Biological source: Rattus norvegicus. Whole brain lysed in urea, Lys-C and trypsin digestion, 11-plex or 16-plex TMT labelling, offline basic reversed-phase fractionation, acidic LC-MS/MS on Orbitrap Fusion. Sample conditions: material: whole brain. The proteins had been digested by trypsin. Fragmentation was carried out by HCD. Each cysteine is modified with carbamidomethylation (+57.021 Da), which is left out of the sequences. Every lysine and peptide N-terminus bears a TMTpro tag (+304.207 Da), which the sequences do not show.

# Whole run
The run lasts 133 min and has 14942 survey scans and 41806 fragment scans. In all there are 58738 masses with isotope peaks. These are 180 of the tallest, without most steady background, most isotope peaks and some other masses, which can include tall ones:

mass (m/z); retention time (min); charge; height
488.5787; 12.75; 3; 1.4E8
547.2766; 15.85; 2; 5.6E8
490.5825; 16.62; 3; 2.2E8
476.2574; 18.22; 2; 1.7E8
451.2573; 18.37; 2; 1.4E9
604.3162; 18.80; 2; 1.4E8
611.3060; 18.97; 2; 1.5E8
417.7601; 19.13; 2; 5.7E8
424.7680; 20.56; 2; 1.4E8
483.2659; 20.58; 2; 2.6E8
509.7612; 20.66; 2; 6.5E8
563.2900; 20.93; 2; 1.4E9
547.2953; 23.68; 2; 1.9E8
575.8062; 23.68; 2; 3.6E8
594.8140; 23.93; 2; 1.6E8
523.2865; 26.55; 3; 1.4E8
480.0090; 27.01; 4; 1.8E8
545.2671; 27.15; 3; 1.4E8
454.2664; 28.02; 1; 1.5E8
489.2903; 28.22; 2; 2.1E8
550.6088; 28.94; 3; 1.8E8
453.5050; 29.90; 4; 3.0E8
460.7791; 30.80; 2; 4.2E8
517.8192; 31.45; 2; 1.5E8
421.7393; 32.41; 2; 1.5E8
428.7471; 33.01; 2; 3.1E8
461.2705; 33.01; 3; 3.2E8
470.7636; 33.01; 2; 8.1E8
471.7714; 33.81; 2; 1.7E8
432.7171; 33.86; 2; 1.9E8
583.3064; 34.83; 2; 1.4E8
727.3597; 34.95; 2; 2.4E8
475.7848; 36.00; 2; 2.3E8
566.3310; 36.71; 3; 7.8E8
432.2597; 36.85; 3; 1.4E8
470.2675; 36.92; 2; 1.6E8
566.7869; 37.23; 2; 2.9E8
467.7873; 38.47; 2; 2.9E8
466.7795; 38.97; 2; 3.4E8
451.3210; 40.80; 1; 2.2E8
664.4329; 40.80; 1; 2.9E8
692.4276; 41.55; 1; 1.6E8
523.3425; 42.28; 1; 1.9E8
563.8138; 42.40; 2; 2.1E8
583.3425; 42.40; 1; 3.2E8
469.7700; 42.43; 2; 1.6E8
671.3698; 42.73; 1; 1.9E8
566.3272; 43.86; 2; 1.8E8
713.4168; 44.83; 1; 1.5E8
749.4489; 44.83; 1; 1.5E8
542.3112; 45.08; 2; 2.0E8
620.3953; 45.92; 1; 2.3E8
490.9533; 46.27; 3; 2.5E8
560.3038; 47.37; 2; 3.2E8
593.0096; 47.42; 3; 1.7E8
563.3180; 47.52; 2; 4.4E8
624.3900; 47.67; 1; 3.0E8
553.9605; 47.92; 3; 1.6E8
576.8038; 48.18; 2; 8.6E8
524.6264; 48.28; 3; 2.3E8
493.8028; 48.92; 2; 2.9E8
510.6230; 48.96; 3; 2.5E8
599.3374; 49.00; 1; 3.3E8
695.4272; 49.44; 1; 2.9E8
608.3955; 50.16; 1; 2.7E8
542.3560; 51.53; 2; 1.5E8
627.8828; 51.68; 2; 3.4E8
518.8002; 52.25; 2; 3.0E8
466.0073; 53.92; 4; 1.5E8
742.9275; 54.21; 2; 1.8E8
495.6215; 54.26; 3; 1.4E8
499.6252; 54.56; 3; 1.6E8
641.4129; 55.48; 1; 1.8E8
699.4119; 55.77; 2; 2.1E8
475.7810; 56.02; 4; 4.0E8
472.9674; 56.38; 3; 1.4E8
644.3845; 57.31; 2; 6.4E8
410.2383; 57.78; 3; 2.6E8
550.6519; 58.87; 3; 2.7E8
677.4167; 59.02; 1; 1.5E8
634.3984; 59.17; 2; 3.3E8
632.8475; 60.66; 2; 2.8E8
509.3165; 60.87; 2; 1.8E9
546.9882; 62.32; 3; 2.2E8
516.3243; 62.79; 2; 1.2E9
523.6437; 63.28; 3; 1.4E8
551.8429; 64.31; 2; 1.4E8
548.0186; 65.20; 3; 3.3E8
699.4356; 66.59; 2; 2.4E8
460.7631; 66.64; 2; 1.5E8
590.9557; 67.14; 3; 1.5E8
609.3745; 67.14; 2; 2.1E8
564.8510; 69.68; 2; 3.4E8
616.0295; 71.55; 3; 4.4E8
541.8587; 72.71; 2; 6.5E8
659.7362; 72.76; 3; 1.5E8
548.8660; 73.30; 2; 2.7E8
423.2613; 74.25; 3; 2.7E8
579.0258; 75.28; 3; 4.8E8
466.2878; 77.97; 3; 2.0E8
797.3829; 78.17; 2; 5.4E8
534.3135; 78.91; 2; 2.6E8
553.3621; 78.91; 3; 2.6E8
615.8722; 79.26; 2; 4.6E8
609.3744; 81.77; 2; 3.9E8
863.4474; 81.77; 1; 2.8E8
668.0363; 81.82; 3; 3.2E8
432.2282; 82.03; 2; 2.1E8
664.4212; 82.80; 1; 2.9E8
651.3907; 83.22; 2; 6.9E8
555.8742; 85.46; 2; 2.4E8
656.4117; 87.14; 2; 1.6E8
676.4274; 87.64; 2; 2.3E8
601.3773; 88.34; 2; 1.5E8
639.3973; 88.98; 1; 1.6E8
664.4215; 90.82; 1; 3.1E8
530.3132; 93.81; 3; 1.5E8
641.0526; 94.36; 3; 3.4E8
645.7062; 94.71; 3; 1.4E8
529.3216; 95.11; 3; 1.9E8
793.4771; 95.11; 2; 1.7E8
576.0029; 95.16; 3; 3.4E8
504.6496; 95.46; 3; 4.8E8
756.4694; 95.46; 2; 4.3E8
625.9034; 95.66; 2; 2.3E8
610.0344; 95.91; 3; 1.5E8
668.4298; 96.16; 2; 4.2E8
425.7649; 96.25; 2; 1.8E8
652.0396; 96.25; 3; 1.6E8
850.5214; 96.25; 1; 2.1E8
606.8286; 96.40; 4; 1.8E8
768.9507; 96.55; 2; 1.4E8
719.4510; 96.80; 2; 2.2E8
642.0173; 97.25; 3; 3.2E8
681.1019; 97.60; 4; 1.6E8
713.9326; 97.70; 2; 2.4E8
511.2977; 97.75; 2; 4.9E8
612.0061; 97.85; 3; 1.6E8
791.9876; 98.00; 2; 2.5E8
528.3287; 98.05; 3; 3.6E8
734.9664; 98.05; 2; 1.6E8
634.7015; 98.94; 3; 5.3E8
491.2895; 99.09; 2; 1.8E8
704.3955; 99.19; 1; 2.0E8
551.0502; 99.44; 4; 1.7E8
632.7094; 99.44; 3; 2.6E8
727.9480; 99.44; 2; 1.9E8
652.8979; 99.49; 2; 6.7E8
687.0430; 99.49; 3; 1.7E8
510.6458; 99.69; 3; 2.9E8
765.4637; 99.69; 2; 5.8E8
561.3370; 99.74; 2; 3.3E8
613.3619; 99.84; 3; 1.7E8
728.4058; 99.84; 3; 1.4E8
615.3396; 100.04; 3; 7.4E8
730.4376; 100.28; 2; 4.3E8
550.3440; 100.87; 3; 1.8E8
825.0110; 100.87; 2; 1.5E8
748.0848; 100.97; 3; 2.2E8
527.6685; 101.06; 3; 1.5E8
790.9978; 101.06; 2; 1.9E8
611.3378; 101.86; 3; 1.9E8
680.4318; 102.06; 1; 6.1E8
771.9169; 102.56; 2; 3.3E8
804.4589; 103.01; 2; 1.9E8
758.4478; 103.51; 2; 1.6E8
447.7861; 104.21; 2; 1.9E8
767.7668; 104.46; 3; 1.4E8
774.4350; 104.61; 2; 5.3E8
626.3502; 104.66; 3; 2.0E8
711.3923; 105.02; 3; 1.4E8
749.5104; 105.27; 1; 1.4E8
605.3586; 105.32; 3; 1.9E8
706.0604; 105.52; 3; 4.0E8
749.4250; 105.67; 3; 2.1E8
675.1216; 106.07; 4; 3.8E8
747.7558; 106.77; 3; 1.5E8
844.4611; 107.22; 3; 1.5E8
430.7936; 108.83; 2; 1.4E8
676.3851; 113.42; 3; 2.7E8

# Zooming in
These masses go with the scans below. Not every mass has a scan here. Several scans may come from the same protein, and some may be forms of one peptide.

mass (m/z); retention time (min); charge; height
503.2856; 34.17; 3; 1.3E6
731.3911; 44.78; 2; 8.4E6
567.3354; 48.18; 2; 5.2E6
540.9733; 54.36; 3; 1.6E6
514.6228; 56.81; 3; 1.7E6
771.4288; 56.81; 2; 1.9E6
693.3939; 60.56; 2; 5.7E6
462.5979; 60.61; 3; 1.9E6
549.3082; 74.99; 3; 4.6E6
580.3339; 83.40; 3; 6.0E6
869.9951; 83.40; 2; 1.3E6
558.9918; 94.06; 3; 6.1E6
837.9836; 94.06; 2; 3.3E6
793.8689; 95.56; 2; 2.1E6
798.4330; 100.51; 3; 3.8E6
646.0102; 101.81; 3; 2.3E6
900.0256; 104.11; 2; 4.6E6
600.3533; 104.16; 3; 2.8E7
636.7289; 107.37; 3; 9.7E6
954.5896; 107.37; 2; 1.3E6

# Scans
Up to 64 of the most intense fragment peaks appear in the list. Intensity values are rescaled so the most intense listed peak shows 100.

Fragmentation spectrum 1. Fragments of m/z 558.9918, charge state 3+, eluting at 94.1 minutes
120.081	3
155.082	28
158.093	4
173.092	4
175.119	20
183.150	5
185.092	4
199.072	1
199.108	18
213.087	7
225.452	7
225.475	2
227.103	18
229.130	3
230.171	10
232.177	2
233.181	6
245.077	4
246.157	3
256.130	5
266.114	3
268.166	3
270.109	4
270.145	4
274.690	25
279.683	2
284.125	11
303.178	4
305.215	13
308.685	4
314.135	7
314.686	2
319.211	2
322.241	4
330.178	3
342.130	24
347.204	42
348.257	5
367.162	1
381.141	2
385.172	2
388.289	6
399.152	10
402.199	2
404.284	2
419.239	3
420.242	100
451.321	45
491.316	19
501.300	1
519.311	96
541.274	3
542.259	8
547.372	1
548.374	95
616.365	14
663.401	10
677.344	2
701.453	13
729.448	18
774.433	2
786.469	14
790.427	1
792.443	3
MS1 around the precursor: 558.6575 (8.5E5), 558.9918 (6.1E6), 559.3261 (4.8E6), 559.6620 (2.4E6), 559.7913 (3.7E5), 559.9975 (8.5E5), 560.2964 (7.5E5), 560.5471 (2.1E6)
Shortlist:
1) DVPLGPEDPK - 99%
Protein: Neurofascin (Nfasc, P97685)
Peak assignments: internal GP 155.08, internal DP-CO 185.09, internal PE-CO 199.11, internal DP 213.09, internal PE 227.10, internal ED 245.08, internal GPE-H2O 266.11, internal PLG 268.17, y2++ 274.69, internal GPE 284.13, cleaved tag 305.22, internal PED 342.13, internal GPED 399.15, b1 420.24, y1 451.32, a2 491.32, b2-H2O 501.30, b2 519.31, y2 548.37, b3 616.37, y3 663.40, a4 701.45, b4 729.45, y4-H2O 774.43, b5 786.47, y4 792.44

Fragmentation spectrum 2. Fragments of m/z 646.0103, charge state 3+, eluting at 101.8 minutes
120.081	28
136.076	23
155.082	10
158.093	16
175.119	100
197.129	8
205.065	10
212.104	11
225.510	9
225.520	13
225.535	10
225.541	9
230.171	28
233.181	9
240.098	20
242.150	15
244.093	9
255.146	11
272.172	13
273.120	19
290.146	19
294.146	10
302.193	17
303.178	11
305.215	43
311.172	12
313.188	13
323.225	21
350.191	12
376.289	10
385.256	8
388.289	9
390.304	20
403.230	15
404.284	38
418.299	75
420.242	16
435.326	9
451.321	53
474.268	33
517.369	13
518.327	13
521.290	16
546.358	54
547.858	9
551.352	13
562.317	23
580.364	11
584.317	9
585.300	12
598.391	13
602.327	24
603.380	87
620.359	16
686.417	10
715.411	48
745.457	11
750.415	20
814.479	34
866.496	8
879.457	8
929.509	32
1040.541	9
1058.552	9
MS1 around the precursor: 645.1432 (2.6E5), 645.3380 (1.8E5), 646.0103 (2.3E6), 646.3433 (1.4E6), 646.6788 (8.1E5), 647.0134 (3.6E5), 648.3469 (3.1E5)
Shortlist:
1) LQGM[Oxidation]EQDVLQAIDR - 99%
Protein: NCK interacting protein with SH3 domain (Nckipsd, D3ZWX4)
Peak assignments: y1-NH3 158.09, y1 175.12, internal GM[Oxidation] 205.07, internal LQ 242.15, internal QD 244.09, y2-NH3 273.12, y2 290.15, cleaved tag 305.22, internal LQA 313.19, a1 390.30, y3 403.23, b1 418.30, y4 474.27, b2 546.36, y5-H2O 584.32, y5-NH3 585.30, y5 602.33, b3 603.38, b4-CH4SO 686.42, y6 715.41, b4 750.42, y7 814.48, b5 879.46, y8 929.51, y9-NH3 1040.54, b7-CH4SO 1058.55

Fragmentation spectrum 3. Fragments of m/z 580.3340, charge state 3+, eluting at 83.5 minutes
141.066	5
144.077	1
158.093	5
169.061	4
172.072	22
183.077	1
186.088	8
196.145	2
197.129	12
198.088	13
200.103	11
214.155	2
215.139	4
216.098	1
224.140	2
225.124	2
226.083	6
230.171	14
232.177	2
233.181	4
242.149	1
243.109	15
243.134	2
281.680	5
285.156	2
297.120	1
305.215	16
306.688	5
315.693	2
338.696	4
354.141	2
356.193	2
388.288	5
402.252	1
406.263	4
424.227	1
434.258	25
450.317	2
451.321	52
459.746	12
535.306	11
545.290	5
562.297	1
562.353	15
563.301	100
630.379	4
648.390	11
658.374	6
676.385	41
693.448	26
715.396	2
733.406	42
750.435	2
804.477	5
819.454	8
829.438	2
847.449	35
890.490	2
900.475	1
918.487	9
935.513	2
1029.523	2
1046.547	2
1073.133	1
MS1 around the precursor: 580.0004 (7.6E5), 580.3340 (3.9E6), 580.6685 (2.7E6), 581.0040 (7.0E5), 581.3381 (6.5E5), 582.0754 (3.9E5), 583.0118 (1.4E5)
Shortlist:
1) EEIGNAQLEK - 99%
Protein: Kinectin 1 (Ktn1, A0A8I6A4W2)
Peak assignments: internal GN-CO 144.08, internal NA-CO 158.09, internal GN 172.07, internal NA 186.09, internal AQ 200.10, internal QL-CO 214.16, internal EI-CO 215.14, internal EI-H2O 225.12, internal QL 242.15, internal GNA 243.11, internal EI 243.13, y2-H2O++ 281.68, internal IGN 285.16, cleaved tag 305.22, internal IGNA 356.19, y4-H2O++ 402.25, a1 406.26, b1 434.26, y1 451.32, a2 535.31, b2-H2O 545.29, y2-H2O 562.35, b2 563.30, a3 648.39, b3-H2O 658.37, b3 676.39, y3 693.45, b4-H2O 715.40, b4 733.41, y4-NH3 804.48, a5 819.45, b5-H2O 829.44, b5 847.45, a6 890.49, b6-H2O 900.48, b6 918.49, b7-NH3 1029.52, b7 1046.55

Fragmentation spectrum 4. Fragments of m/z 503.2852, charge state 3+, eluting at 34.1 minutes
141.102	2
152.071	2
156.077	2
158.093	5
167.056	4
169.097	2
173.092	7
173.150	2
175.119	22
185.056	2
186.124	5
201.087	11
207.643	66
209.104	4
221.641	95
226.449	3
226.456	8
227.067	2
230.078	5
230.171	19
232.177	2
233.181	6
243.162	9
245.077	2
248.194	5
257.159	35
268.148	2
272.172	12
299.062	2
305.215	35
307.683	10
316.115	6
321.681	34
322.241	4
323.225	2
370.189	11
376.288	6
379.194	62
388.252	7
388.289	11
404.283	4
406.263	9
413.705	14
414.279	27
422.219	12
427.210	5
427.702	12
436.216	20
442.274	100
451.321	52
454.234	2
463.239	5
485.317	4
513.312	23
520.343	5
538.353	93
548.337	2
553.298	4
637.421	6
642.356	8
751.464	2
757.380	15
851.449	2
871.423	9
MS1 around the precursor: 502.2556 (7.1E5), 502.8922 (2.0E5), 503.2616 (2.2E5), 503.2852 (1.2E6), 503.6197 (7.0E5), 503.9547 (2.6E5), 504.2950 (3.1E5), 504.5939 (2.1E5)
Shortlist:
1) HAEDNVSK - 99%
Protein: Rho GTPase activating protein 6 (Arhgap6, A0A8I6AAE4)
Peak assignments: internal AE-CO 173.09, internal AE 201.09, b1++ 221.64, internal ED-H2O 227.07, internal DN 230.08, internal ED 245.08, b2++ 257.16, cleaved tag 305.22, internal AED 316.12, b3++ 321.68, b4-H2O++ 370.19, b4++ 379.19, a1 414.28, b5-H2O++ 427.21, b5-NH3++ 427.70, b5++ 436.22, b1 442.27, y1 451.32, a2 485.32, b2 513.31, y2-H2O 520.34, y2 538.35, y3 637.42, b3 642.36, y4 751.46, b4 757.38, b5 871.42

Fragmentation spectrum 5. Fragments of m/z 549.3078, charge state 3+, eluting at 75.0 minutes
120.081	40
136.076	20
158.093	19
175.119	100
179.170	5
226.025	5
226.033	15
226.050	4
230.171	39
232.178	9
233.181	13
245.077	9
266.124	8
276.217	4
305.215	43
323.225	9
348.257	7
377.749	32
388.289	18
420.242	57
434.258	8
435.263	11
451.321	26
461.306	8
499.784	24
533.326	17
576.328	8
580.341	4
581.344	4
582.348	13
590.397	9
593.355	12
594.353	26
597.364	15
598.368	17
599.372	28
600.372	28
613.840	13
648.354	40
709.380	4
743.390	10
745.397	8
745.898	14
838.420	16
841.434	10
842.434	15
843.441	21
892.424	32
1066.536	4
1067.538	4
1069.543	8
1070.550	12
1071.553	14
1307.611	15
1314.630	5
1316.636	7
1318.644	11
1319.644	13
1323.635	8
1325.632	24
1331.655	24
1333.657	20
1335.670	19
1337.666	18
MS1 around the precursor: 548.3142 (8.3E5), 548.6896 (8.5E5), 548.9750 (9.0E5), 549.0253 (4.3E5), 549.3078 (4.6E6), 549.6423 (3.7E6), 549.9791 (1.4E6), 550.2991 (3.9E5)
Shortlist:
1) DIDEDFKR - 99%
Protein: Atlastin GTPase 2 (Atl2, A0ABK0L7Q4)
Peak assignments: F immonium 120.08, y1-NH3 158.09, y1 175.12, cleaved tag 305.22, y3++ 377.75, b1 420.24, y4++ 435.26, y5++ 499.78, b2 533.33, y2-NH3 590.40, y7++ 613.84, b3 648.35, b5 892.42

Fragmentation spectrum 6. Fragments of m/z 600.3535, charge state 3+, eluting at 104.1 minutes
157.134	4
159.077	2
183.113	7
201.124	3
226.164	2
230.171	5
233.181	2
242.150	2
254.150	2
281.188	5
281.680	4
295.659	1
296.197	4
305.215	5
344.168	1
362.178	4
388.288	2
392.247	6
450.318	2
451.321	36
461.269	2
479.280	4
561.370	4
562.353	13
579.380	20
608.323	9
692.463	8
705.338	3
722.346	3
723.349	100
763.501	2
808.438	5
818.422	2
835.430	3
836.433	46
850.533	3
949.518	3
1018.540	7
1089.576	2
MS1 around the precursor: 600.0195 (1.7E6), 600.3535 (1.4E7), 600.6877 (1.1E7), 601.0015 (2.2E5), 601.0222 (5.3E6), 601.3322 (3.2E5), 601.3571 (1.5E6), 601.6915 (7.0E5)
Shortlist:
1) SSEDLLSALQK - 99%
Protein: Unconventional myosin-VI (Myo6, A0A8I6ACM8)
Peak assignments: internal SA 159.08, internal LS-H2O 183.11, internal LS 201.12, y1++ 226.16, internal LQ 242.15, y2-NH3++ 281.68, cleaved tag 305.22, b1 392.25, y1 451.32, b2-H2O 461.27, b2 479.28, y2-H2O 561.37, y2-NH3 562.35, y2 579.38, b3 608.32, y3 692.46, b4-H2O 705.34, b4 723.35, y4 763.50, a5 808.44, b5-H2O 818.42, b5 836.43, y5 850.53, b6 949.52, b7-H2O 1018.54, b8-H2O 1089.58

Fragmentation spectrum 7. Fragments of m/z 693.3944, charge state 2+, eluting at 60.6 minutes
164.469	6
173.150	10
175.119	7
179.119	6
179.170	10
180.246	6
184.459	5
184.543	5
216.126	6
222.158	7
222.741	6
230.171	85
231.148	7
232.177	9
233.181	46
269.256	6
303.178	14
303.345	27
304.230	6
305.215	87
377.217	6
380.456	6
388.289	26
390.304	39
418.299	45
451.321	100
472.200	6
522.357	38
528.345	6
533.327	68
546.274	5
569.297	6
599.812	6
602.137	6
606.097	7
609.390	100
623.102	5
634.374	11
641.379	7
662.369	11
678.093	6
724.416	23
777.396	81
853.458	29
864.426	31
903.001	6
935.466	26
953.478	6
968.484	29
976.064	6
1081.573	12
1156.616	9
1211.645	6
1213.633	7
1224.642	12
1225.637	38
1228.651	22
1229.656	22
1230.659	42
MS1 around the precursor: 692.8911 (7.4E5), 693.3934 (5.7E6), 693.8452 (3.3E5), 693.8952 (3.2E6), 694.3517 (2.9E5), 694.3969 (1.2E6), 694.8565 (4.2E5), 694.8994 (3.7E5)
Shortlist:
1) LDEDSAK - 90%
Protein: Liprin-alpha-3 (Ppfia3, Q91Z79)
Peak assignments: cleaved tag 305.22, a1 390.30, b1 418.30, y1 451.32, y2 522.36, b2 533.33, y3 609.39, a3 634.37, b3 662.37, y4 724.42, b4 777.40, y5 853.46, b5 864.43, b6 935.47, y6 968.48

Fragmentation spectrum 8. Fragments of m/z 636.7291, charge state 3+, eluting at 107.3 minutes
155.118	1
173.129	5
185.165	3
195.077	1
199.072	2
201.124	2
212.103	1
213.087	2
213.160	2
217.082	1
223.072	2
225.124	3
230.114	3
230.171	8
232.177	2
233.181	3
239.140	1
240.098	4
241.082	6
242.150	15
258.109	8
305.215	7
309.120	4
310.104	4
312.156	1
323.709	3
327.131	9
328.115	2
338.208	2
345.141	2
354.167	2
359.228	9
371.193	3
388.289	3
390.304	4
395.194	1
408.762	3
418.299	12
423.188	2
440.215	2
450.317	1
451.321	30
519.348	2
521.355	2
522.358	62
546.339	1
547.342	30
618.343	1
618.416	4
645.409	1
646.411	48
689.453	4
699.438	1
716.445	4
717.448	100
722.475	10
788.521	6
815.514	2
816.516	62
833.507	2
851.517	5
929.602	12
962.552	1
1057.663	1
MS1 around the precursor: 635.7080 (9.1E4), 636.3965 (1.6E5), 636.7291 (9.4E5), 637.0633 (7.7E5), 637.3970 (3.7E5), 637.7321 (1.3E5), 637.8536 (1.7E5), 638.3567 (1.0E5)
Shortlist:
1) LEVAVLQESIAK - 99%
Protein: Proline dehydrogenase (Prodh, F1MAR6)
Peak assignments: internal SI-CO 173.13, internal VL-CO 185.17, internal ES-H2O 199.07, internal SI 201.12, internal VL 213.16, internal ES 217.08, internal QE-CO 230.11, internal QE-H2O 240.10, internal LQ 242.15, internal QE 258.11, cleaved tag 305.22, internal QES-H2O 327.13, internal QES 345.14, internal LQE 371.19, a1 390.30, b1 418.30, y1 451.32, a2 519.35, y2 522.36, b2 547.34, a3 618.42, b3 646.41, a4 689.45, b4-H2O 699.44, b4 717.45, y4 722.48, a5 788.52, b5 816.52, y5-H2O 833.51, y5 851.52, b6 929.60, y6-NH3 962.55, b7 1057.66

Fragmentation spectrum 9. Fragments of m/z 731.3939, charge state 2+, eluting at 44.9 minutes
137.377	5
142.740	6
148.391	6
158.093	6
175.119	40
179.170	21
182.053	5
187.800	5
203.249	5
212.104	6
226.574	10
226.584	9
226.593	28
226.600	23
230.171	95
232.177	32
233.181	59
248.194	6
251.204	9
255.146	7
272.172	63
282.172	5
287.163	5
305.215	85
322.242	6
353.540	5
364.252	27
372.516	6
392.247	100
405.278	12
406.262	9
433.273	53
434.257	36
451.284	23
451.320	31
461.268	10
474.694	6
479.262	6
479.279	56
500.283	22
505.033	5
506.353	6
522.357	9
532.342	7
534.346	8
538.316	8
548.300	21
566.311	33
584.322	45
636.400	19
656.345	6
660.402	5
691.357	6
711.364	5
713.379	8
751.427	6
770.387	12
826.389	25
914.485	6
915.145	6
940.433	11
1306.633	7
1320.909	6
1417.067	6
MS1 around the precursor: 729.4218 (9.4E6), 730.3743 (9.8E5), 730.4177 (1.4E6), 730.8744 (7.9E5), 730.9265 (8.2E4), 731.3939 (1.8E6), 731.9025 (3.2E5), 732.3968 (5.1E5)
Shortlist:
1) ENYDNAK - 90%
Protein: Attractin (Atrn, Q99J86)
Peak assignments: cleaved tag 305.22, a1 406.26, b1 434.26, y1 451.32, y2 522.36, b2 548.30, y3 636.40, b3 711.36, y4 751.43, b4 826.39, y5 914.49, b5 940.43

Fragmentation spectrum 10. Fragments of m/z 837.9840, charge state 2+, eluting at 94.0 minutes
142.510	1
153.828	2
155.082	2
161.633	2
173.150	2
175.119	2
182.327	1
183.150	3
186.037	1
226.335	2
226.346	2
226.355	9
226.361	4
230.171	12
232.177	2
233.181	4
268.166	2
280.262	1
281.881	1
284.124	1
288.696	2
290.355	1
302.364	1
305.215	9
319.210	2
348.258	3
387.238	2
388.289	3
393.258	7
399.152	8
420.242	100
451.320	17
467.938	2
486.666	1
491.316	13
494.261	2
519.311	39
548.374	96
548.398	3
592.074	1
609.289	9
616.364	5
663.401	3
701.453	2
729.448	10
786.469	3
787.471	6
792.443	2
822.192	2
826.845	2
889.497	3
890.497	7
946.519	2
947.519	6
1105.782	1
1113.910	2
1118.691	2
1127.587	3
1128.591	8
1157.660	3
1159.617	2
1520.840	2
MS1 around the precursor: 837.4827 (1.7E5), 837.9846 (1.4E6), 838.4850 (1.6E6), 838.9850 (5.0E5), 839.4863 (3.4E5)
Same neutral mass as scan 1, in a different charge state and at about the same time. Shared peaks include scan 1's b2, b3, b4, b5, y1, y2, y3 and y4.
Shortlist:
1) DVPLGPEDPK - 99%
Protein: Neurofascin (Nfasc, P97685)
Peak assignments: internal GP 155.08, internal PLG 268.17, internal GPE 284.12, cleaved tag 305.22, internal GPED 399.15, b1 420.24, y1 451.32, a2 491.32, internal PLGPE 494.26, b2 519.31, y2 548.37, internal PLGPED 609.29, b3 616.36, y3 663.40, a4 701.45, b4 729.45, b5 786.47, y4 792.44, y5 889.50, y6 946.52, b8 1127.59

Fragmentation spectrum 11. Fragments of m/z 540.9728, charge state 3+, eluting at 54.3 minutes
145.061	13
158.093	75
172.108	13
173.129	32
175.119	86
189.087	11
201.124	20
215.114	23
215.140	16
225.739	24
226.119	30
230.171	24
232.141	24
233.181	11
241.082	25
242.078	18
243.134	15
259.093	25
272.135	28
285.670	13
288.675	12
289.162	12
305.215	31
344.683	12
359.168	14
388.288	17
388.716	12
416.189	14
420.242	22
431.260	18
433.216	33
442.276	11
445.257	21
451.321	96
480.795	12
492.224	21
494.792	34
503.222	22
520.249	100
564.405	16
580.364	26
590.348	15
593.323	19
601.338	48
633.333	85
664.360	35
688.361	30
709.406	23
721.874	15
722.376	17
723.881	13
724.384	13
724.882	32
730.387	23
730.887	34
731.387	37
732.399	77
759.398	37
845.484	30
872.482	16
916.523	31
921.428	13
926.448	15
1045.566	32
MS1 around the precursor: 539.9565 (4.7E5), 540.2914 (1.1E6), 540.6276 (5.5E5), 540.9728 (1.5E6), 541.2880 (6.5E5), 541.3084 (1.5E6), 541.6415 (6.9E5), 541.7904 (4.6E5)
Shortlist:
1) DREALVISGSGGR - 99%
Protein: NCK interacting protein with SH3 domain (Nckipsd, D3ZWX4)
Peak assignments: internal SG 145.06, y1-NH3 158.09, internal IS-CO 173.13, y1 175.12, internal IS 201.12, y2-NH3 215.11, y2 232.14, y3-NH3 272.14, b2++ 288.68, y3 289.16, cleaved tag 305.22, b3-NH3++ 344.68, y4-NH3 359.17, b4++ 388.72, y5-NH3 416.19, b1 420.24, y5 433.22, b5++ 445.26, b6++ 494.79, y6-NH3 503.22, y6 520.25, y12++ 601.34, y7 633.33, b3-NH3 688.36, y8 732.40, b4-NH3 759.40, y9 845.48, b5-NH3 872.48, y10 916.52, y11 1045.57

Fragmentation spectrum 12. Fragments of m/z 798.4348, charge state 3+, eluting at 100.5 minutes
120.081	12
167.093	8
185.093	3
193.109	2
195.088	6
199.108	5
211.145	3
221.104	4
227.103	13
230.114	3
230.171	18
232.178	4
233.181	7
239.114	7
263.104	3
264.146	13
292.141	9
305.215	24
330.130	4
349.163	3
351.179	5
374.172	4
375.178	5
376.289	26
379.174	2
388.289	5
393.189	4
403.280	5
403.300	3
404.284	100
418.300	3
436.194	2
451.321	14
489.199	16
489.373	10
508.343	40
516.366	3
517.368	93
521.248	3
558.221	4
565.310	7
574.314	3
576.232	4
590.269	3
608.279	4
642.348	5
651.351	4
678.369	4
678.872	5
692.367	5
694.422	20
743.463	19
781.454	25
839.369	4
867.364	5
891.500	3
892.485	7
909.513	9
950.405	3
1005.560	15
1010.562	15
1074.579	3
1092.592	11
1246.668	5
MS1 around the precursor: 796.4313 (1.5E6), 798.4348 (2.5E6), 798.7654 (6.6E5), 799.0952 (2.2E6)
Shortlist:
1) VIPEFDSPGHTQSWGK - 99%
Protein: Beta-hexosaminidase subunit beta (Hexb, Q6AXR4)
Peak assignments: F immonium 120.08, internal GH-CO 167.09, internal SP 185.09, internal GH 195.09, internal PE-CO 199.11, internal IP 211.15, internal HT-H2O 221.10, internal PE 227.10, internal TQ 230.11, internal HT 239.11, internal FD 263.10, internal PGH 292.14, cleaved tag 305.22, internal PEF 374.17, a1 376.29, internal SPGH 379.17, internal PGHT 393.19, b1 404.28, y1 451.32, internal PEFD 489.20, a2 489.37, y2 508.34, b2 517.37, internal PGHTQ 521.25, y7-H2O++ 565.31, y7++ 574.31, internal PEFDS 576.23, internal PGHTQS 608.28, y9-H2O++ 642.35, y9++ 651.35, b10++ 692.37, y3 694.42, b4 743.46, y4 781.45, y5-H2O 891.50, y5-NH3 892.49, y5 909.51, b6 1005.56, y6 1010.56, b7-H2O 1074.58, b7 1092.59, b9 1246.67

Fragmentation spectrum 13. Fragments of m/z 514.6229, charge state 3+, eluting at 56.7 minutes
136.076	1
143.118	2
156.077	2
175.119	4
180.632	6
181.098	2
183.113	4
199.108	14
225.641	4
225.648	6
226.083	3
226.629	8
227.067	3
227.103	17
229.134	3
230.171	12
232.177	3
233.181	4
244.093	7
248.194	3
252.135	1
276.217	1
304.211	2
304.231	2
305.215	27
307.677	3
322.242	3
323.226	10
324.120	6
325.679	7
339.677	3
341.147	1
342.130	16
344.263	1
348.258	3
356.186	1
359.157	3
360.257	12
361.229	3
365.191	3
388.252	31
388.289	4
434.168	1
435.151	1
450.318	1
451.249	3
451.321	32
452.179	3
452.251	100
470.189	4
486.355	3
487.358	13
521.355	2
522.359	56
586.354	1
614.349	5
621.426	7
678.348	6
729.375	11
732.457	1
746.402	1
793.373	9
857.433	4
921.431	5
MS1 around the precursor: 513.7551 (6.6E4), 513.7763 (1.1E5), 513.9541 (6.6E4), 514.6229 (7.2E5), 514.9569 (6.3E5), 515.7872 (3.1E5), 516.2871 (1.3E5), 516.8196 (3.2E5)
Shortlist:
1) M[Oxidation]PEDQVAK - 99%
Protein: Neurofascin (Nfasc, P97685)
Peak assignments: internal PE-CO 199.11, internal PE 227.10, internal DQ 244.09, cleaved tag 305.22, internal PED-H2O 324.12, internal PED 342.13, y1 451.32, b1 452.25, internal PEDQ 470.19, y2 522.36, b3-CH4SO 614.35, y3 621.43, b3 678.35, b4-CH4SO 729.38, y4-NH3 732.46, b4 793.37, b5-CH4SO 857.43, b5 921.43

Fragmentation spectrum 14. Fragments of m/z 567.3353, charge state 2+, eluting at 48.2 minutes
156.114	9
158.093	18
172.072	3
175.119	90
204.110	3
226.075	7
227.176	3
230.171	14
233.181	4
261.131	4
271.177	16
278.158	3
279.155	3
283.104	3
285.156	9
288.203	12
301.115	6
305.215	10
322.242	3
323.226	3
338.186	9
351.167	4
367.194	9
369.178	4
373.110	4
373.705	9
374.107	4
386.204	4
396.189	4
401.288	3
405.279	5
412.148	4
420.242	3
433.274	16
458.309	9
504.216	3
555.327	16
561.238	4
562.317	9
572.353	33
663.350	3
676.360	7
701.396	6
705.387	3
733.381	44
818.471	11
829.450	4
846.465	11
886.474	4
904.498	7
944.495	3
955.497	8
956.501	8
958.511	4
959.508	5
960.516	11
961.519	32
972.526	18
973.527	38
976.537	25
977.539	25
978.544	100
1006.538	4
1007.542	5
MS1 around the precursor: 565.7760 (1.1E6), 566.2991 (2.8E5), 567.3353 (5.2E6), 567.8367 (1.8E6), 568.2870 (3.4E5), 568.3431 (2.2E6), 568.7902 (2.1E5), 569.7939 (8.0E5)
Shortlist:
1) QENGILR - 60%
2) QENGLLR - 30%
Leucine and isoleucine cannot be told apart here.
Protein: Kinectin 1 (Ktn1, A0A8I6A4W2)
Peak assignments (best match): y1-NH3 158.09, y1 175.12, y2-NH3 271.18, internal ENG-H2O 283.10, internal NGI 285.16, y2 288.20, internal ENG 301.12, cleaved tag 305.22, y3 401.29, a1 405.28, b1 433.27, y4 458.31, y5-NH3 555.33, b2 562.32, y5 572.35, b3 676.36, y6 701.40, a4 705.39, b4 733.38, a5 818.47, b5 846.47

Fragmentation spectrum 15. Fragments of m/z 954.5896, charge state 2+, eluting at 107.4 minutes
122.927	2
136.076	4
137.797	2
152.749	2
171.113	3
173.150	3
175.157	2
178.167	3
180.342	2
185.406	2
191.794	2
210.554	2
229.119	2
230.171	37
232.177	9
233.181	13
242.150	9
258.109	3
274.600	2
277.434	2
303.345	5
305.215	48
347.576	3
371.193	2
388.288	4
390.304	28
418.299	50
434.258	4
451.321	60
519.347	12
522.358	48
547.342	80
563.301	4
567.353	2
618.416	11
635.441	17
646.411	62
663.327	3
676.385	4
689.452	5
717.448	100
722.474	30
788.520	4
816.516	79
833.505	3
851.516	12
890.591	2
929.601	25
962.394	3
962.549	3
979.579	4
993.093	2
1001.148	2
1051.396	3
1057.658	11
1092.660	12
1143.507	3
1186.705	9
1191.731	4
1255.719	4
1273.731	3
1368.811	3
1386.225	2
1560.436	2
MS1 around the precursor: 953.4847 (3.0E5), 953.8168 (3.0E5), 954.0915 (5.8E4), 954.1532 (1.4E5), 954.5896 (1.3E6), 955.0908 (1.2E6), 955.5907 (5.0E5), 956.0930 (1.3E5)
The same neutral mass as scan 8, in a different charge state and at about the same time. Recurring here: scan 8's b4, b5, b6, b7, y1, y2, y4 and y5.
Shortlist:
1) LEVAVLQESIAK - 99%
Protein: Proline dehydrogenase (Prodh, F1MAR6)
Peak assignments: internal VA 171.11, internal EV 229.12, internal LQ 242.15, internal QE 258.11, cleaved tag 305.22, internal LQE 371.19, a1 390.30, b1 418.30, y1 451.32, a2 519.35, y2 522.36, b2 547.34, a3 618.42, y3 635.44, b3 646.41, a4 689.45, b4 717.45, y4 722.47, a5 788.52, b5 816.52, y5-H2O 833.51, y5 851.52, b6 929.60, y6-NH3 962.55, y6 979.58, b7 1057.66, y7 1092.66, b8 1186.71, y8 1191.73, b9-H2O 1255.72, b9 1273.73, b10-H2O 1368.81

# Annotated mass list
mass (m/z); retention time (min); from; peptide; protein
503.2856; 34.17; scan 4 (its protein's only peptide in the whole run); HAEDNVSK; Arhgap6 (rests on one peptide)
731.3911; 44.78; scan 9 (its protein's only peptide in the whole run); ENYDNAK; Atrn (rests on one peptide)
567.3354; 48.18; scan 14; QENGILR (I or L uncertain); Ktn1
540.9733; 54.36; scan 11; DREALVISGSGGR; Nckipsd
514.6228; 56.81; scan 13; M[Oxidation]PEDQVAK; Nfasc
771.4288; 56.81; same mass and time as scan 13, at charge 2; M[Oxidation]PEDQVAK; Nfasc
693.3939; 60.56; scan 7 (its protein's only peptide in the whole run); LDEDSAK; Ppfia3 (rests on one peptide)
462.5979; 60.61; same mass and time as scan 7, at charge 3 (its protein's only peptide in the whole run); LDEDSAK; Ppfia3 (rests on one peptide)
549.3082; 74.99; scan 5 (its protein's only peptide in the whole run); DIDEDFKR; Atl2 (rests on one peptide)
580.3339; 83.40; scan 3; EEIGNAQLEK; Ktn1
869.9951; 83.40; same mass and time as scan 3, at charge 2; EEIGNAQLEK; Ktn1
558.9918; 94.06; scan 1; DVPLGPEDPK; Nfasc
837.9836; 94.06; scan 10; DVPLGPEDPK; Nfasc
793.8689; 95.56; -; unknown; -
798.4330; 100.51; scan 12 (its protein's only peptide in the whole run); VIPEFDSPGHTQSWGK; Hexb (rests on one peptide)
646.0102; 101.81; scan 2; LQGM[Oxidation]EQDVLQAIDR; Nckipsd
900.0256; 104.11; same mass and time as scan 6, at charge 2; SSEDLLSALQK; Myo6
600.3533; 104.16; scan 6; SSEDLLSALQK; Myo6
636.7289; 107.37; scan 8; LEVAVLQESIAK; Prodh
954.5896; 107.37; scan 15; LEVAVLQESIAK; Prodh

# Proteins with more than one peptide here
- Scans 1, 10 and 13: 2 peptides of Neurofascin (Nfasc, P97685). These scans cover residues 527-534 and 1146-1155 of its 1240 residues.
- Scans 2 and 11: 2 peptides of NCK interacting protein with SH3 domain (Nckipsd, D3ZWX4). These scans cover residues 113-126 and 240-252 of its 771 residues.
- Scans 3 and 14: 2 peptides of Kinectin 1 (Ktn1, A0A8I6A4W2). These scans cover residues 426-432 and 845-854 of its 1325 residues.